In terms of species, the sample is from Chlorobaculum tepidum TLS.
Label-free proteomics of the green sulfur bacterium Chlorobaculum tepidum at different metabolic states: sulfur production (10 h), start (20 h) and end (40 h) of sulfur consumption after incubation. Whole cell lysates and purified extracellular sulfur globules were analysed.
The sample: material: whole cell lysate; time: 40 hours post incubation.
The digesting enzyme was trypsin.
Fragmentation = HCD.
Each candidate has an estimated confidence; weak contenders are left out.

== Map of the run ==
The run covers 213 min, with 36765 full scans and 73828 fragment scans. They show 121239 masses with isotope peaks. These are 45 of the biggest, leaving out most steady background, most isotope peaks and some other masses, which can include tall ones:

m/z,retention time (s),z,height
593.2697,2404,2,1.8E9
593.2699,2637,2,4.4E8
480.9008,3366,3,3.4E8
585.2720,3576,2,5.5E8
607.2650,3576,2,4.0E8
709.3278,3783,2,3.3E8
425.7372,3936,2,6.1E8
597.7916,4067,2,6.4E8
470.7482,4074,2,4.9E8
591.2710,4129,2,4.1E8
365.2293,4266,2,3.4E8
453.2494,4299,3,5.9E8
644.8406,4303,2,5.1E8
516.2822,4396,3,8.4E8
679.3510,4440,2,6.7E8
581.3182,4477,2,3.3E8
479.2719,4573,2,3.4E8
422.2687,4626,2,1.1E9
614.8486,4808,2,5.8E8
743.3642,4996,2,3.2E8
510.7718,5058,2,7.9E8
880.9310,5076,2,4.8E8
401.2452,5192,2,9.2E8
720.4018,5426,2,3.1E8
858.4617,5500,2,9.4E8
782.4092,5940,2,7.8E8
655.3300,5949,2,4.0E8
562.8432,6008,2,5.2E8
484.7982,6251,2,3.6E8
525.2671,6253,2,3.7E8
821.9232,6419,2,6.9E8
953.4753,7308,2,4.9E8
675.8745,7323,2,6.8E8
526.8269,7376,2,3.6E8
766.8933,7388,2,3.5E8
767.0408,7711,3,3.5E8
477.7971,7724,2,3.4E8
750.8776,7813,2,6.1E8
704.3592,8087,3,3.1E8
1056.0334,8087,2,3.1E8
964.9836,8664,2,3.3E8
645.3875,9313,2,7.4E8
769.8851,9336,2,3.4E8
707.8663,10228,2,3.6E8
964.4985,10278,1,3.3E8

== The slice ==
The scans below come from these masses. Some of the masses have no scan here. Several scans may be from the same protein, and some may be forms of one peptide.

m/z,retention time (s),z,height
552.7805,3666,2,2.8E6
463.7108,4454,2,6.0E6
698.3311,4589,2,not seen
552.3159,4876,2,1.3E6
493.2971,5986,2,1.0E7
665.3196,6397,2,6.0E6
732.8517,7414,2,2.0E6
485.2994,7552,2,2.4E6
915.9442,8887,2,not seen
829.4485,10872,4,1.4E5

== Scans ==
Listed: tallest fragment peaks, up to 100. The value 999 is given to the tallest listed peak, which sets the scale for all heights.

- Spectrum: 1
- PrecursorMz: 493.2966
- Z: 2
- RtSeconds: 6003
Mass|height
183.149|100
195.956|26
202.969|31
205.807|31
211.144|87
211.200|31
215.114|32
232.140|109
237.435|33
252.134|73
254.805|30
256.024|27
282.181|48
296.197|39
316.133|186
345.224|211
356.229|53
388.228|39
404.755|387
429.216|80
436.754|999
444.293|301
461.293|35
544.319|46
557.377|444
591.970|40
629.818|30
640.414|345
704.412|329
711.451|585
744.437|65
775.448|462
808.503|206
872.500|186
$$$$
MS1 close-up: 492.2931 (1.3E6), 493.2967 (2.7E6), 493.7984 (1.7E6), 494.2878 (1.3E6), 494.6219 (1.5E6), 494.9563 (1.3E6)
Possible identities:
#1 IPAM(+15.99)LVIGR: 0.99
From: Threonine--tRNA ligase (thrS, Q8KAN0)
Marked peaks: 232.140 y2, 345.224 y3, 444.293 y4, 557.377 y5, 704.412 y6, 775.448 y7, 388.228 y7^2+, 872.500 y8, 436.754 y8^2+, 211.144 b2, 282.181 b3, 429.216 b4, 215.114 y2-NH3, 640.414 y6-CH4SO, 711.451 y7-CH4SO, 356.229 y7-CH4SO^2+, 808.503 y8-CH4SO, 404.755 y8-CH4SO^2+, 183.149 a2, 316.133 int(PAM(+15.99))

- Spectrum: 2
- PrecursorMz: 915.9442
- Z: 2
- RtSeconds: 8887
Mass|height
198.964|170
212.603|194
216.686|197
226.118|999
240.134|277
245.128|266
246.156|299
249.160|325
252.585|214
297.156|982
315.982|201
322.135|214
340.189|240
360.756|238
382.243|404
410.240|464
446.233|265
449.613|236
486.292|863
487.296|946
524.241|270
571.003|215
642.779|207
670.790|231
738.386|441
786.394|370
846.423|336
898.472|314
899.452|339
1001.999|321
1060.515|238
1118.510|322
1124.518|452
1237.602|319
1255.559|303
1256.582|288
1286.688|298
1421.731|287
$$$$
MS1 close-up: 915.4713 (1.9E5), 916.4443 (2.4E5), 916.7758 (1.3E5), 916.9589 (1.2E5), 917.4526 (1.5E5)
Possible identities:
#1 IYWLHEELWDAEAR: 0.90
From: Metallo-beta-lactamase superfamily protein (CT0598, Q8KET4)
Marked peaks: 246.156 y2, 446.233 y4, 1118.510 y9, 1255.559 y10, 249.160 a2

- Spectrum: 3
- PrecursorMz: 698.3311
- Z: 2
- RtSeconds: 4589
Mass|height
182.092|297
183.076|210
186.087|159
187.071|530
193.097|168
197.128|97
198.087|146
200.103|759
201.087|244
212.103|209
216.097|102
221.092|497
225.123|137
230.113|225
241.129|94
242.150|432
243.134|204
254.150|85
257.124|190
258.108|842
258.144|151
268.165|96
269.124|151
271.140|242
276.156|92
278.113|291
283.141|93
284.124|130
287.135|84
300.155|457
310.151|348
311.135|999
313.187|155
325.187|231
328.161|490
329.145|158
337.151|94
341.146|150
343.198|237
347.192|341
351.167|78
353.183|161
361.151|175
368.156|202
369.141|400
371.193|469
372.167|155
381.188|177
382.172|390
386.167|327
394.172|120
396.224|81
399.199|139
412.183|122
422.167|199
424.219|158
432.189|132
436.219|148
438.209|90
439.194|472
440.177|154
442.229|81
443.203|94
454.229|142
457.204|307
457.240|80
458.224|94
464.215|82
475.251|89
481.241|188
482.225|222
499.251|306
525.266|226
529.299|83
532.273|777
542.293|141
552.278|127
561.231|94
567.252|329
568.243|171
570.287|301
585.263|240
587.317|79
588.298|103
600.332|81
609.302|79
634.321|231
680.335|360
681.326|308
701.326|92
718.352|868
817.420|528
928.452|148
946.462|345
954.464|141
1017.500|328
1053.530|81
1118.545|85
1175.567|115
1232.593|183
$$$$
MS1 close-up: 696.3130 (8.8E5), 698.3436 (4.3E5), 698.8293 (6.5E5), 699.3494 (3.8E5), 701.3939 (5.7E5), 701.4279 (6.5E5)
Possible identities:
#1 YGGTAEVWGQAEK: 0.99
From: Threonine--tRNA ligase (thrS, Q8KAN0)
Marked peaks: 276.156 y2, 347.192 y3, 475.251 y4, 532.273 y5, 718.352 y6, 817.420 y7, 946.462 y8, 1017.500 y9, 1118.545 y10, 1175.567 y11, 1232.593 y12, 221.092 b2, 278.113 b3, 258.144 y2-H2O, 457.240 y4-H2O, 458.224 y4-NH3, 701.326 y6-NH3, 351.167 y6-NH3^2+, 928.452 y8-H2O, 361.151 b4-H2O, 432.189 b5-H2O, 561.231 b6-H2O, 193.097 a2, 198.087 int(GGT-H2O), 212.103 int(GTA-H2O), 216.097 int(GGT), 230.113 int(GTA), 257.124 int(GQA), 287.135 int(GGTA), 300.155 int(AEV), 311.135 int(QAE-H2O), 329.145 int(QAE), 372.167 int(WGQ), 386.167 int(GQAE), 443.203 int(WGQA)

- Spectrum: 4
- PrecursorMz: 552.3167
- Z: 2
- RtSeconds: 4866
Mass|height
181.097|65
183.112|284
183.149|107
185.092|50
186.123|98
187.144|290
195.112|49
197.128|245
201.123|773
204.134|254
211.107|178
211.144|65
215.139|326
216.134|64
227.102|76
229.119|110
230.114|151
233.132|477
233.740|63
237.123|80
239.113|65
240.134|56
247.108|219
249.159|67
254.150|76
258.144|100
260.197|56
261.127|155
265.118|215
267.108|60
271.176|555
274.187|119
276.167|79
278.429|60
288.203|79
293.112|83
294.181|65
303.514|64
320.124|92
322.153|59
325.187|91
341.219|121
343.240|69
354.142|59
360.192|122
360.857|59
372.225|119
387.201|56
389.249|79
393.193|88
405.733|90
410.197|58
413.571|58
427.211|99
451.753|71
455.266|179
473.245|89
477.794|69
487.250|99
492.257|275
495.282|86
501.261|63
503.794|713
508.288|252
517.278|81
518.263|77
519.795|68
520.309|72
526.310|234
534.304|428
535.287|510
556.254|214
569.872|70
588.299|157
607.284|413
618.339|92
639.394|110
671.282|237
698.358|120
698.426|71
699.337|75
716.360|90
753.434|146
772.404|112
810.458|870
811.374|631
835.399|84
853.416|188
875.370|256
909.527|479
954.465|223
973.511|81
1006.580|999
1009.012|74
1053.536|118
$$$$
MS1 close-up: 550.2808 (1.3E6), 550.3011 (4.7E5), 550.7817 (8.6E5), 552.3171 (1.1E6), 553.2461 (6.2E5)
Possible identities:
#1 PPVGNLHLTR: 0.90
From: Metallo-beta-lactamase superfamily protein (CT0598, Q8KET4)
Marked peaks: 276.167 y2, 389.249 y3, 526.310 y4, 639.394 y5, 753.434 y6, 810.458 y7, 405.733 y7^2+, 909.527 y8, 455.266 y8^2+, 1006.580 y9, 503.794 y9^2+, 195.112 b2, 294.181 b3, 372.225 y3-NH3, 495.282 y9-NH3^2+, 698.358 b7-NH3, 254.150 int(PVG), 618.339 int(PVGNLH)

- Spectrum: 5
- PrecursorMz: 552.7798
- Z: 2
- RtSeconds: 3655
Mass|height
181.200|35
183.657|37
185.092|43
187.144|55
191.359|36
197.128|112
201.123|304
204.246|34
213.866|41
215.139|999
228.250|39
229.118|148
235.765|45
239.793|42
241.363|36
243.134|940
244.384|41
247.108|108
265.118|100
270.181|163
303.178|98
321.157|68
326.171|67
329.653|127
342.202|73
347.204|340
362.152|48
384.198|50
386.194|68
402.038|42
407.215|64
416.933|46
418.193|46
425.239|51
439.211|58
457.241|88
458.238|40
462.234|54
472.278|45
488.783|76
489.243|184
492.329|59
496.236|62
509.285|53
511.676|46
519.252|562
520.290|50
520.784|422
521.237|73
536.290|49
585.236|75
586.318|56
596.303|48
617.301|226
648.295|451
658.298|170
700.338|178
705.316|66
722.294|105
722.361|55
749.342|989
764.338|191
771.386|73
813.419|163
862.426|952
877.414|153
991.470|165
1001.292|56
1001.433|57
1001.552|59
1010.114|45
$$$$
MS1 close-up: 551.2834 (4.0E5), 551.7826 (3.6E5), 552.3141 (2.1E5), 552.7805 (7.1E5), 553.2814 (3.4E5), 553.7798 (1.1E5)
Possible identities:
#1 LEITEGDATR: 0.99
From: Metallo-beta-lactamase superfamily protein (CT0598, Q8KET4)
Marked peaks: 347.204 y3, 462.234 y4, 519.252 y5, 648.295 y6, 749.342 y7, 862.426 y8, 991.470 y9, 496.236 y9^2+, 243.134 b2, 215.139 a2

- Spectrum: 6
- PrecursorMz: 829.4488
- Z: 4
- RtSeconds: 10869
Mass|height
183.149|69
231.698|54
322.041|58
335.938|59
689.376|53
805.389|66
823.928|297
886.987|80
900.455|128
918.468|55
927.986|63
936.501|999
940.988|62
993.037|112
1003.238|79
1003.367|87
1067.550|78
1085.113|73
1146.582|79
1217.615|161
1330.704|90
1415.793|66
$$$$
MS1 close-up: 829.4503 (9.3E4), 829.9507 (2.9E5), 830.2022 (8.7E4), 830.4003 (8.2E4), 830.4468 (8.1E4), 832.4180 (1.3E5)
Possible identities:
#1 GFLRDELSVEALIPKPGDRLDLVSNELYR: 0.90
From: Metallo-beta-lactamase superfamily protein (CT0598, Q8KET4)
Marked peaks: 689.376 y11^2+, 823.928 y14^2+, 936.501 y16^2+, 993.037 y17^2+, 1085.113 y19^2+, 918.468 b8, 1146.582 b10, 1217.615 b11, 1330.704 b12, 927.986 y16-NH3^2+, 900.455 b8-H2O

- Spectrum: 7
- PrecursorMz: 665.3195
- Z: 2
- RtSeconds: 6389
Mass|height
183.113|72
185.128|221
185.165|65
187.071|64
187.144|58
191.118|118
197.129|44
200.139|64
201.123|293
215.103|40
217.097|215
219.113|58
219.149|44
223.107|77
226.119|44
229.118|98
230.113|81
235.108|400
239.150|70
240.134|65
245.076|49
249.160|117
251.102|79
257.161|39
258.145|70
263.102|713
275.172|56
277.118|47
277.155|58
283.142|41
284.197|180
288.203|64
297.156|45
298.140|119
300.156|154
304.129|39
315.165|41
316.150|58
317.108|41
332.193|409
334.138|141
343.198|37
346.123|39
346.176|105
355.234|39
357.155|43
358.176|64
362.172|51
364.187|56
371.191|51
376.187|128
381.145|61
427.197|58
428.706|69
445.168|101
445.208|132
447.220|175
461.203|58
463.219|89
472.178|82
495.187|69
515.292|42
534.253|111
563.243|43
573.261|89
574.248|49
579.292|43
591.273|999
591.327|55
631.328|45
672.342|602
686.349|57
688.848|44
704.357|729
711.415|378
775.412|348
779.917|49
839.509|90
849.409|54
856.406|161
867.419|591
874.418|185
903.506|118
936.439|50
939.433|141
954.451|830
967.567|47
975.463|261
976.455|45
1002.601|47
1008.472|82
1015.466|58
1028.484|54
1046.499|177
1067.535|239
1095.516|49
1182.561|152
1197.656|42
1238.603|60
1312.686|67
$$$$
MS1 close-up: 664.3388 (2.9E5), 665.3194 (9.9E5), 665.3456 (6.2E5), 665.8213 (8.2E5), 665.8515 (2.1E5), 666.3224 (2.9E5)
Possible identities:
#1 FDLSYIGSDGQK: 0.99
From: Threonine--tRNA ligase (thrS, Q8KAN0)
Marked peaks: 275.172 y2, 332.193 y3, 447.220 y4, 534.253 y5, 591.273 y6, 704.357 y7, 867.419 y8, 954.451 y9, 1067.535 y10, 1182.561 y11, 263.102 b2, 376.187 b3, 463.219 b4, 257.161 y2-H2O, 258.145 y2-NH3, 315.165 y3-NH3, 573.261 y6-H2O, 574.248 y6-NH3, 686.349 y7-H2O, 849.409 y8-H2O, 936.439 y9-H2O, 358.176 b3-H2O, 445.208 b4-H2O, 235.108 a2, 183.113 int(LS-H2O), 201.123 int(LS), 223.107 int(SY-CO), 229.118 int(DL), 249.160 int(YI-CO), 251.102 int(SY), 277.155 int(YI), 298.140 int(DLS-H2O), 316.150 int(DLS), 317.108 int(GSDG), 346.176 int(LSY-H2O), 364.187 int(LSY)
Another precursor seems to contribute: ALDAFVDETQKPVTGM(+15.99)VR/3 at m/z 665.01, with 185.128 b2, 300.156 b3, 371.191 b4, 579.292 y5, 775.412 y7, 903.506 y8

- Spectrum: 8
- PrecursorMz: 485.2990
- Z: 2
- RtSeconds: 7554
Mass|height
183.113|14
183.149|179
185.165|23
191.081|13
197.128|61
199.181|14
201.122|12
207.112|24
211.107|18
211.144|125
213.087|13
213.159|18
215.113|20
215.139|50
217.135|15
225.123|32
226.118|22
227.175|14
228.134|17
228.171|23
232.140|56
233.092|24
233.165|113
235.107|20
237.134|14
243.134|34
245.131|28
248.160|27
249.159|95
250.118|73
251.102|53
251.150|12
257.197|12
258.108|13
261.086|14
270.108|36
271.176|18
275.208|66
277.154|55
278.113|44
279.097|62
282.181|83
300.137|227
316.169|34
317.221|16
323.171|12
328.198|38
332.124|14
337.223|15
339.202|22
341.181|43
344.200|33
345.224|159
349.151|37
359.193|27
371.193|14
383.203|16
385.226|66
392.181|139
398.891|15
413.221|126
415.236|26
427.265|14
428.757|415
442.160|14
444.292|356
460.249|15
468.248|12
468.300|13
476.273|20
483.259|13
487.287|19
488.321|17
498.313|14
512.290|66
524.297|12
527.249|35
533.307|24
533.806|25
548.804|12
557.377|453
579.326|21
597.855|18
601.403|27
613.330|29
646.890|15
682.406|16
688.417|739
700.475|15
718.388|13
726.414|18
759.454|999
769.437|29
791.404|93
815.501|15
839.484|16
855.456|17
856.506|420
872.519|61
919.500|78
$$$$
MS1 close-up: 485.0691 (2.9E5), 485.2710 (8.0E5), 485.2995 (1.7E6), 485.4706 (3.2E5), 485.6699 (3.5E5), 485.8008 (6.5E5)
Against scan 1, the neutral mass is about 16.00 Da lighter. Recurring here: scan 1's b2, b3, y2, y3, y4 and y5. Moved by the same mass, divided by the ion's charge: scan 1's b4 to 413.221, y6 to 688.417, y7 to 759.454, y8 to 856.506, y8^2+ to 428.757.
Possible identities:
#1 IPAMLVIGR: 0.99
From: Threonine--tRNA ligase (thrS, Q8KAN0)
Marked peaks: 232.140 y2, 345.224 y3, 444.292 y4, 557.377 y5, 688.417 y6, 759.454 y7, 856.506 y8, 428.757 y8^2+, 211.144 b2, 282.181 b3, 413.221 b4, 215.113 y2-NH3, 328.198 y3-NH3, 427.265 y4-NH3, 839.484 y8-NH3, 183.149 a2, 385.226 a4, 185.165 int(LV-CO), 213.159 int(LV), 217.135 int(ML-CO), 245.131 int(ML), 300.137 int(PAM), 316.169 int(AML), 344.200 int(MLV), 415.236 int(AMLV), 512.290 int(PAMLV)

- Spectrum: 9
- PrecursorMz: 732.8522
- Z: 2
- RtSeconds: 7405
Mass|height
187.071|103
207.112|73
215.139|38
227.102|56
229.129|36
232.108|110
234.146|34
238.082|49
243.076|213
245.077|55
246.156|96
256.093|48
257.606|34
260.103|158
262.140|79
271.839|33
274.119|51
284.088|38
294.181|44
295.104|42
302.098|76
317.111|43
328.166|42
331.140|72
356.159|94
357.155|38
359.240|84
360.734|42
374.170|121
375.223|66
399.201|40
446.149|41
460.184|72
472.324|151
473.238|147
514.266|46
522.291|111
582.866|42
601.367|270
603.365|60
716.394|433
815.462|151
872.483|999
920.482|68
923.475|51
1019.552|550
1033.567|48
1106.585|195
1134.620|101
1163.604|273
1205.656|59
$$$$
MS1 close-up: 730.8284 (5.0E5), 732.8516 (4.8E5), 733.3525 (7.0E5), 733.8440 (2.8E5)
Possible identities:
#1 GDEGSFGVDELIAR: 0.99
From: Threonine--tRNA ligase (thrS, Q8KAN0)
Marked peaks: 246.156 y2, 359.240 y3, 472.324 y4, 601.367 y5, 716.394 y6, 815.462 y7, 872.483 y8, 1019.552 y9, 1106.585 y10, 1163.604 y11, 302.098 b3, 446.149 b5, 229.129 y2-NH3, 284.088 b3-H2O, 187.071 int(EG), 245.077 int(DE)

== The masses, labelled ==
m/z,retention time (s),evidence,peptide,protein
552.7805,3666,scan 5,LEITEGDATR,Metallo-beta-lactamase superfamily protein (Q8KET4)
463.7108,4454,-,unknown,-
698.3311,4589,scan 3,YGGTAEVWGQAEK,thrS
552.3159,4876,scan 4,PPVGNLHLTR,Metallo-beta-lactamase superfamily protein (Q8KET4)
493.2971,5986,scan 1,IPAM(+15.99)LVIGR,thrS
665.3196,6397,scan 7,FDLSYIGSDGQK,thrS
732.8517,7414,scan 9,GDEGSFGVDELIAR,thrS
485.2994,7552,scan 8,IPAMLVIGR,thrS
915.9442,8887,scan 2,IYWLHEELWDAEAR,Metallo-beta-lactamase superfamily protein (Q8KET4)
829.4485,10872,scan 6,GFLRDELSVEALIPKPGDRLDLVSNELYR,Metallo-beta-lactamase superfamily protein (Q8KET4)

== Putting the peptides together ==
- Scans 1, 3, 7, 8 and 9: 4 peptides of Threonine--tRNA ligase (thrS, Q8KAN0). These scans cover residues 448-460, 514-525, 611-619 and 635-648 of its 657 residues.
- Scans 2, 4, 5 and 6: 4 peptides of Metallo-beta-lactamase superfamily protein (CT0598, Q8KET4). These scans cover residues 167-176, 283-296, 306-315 and 437-465 of its 469 residues.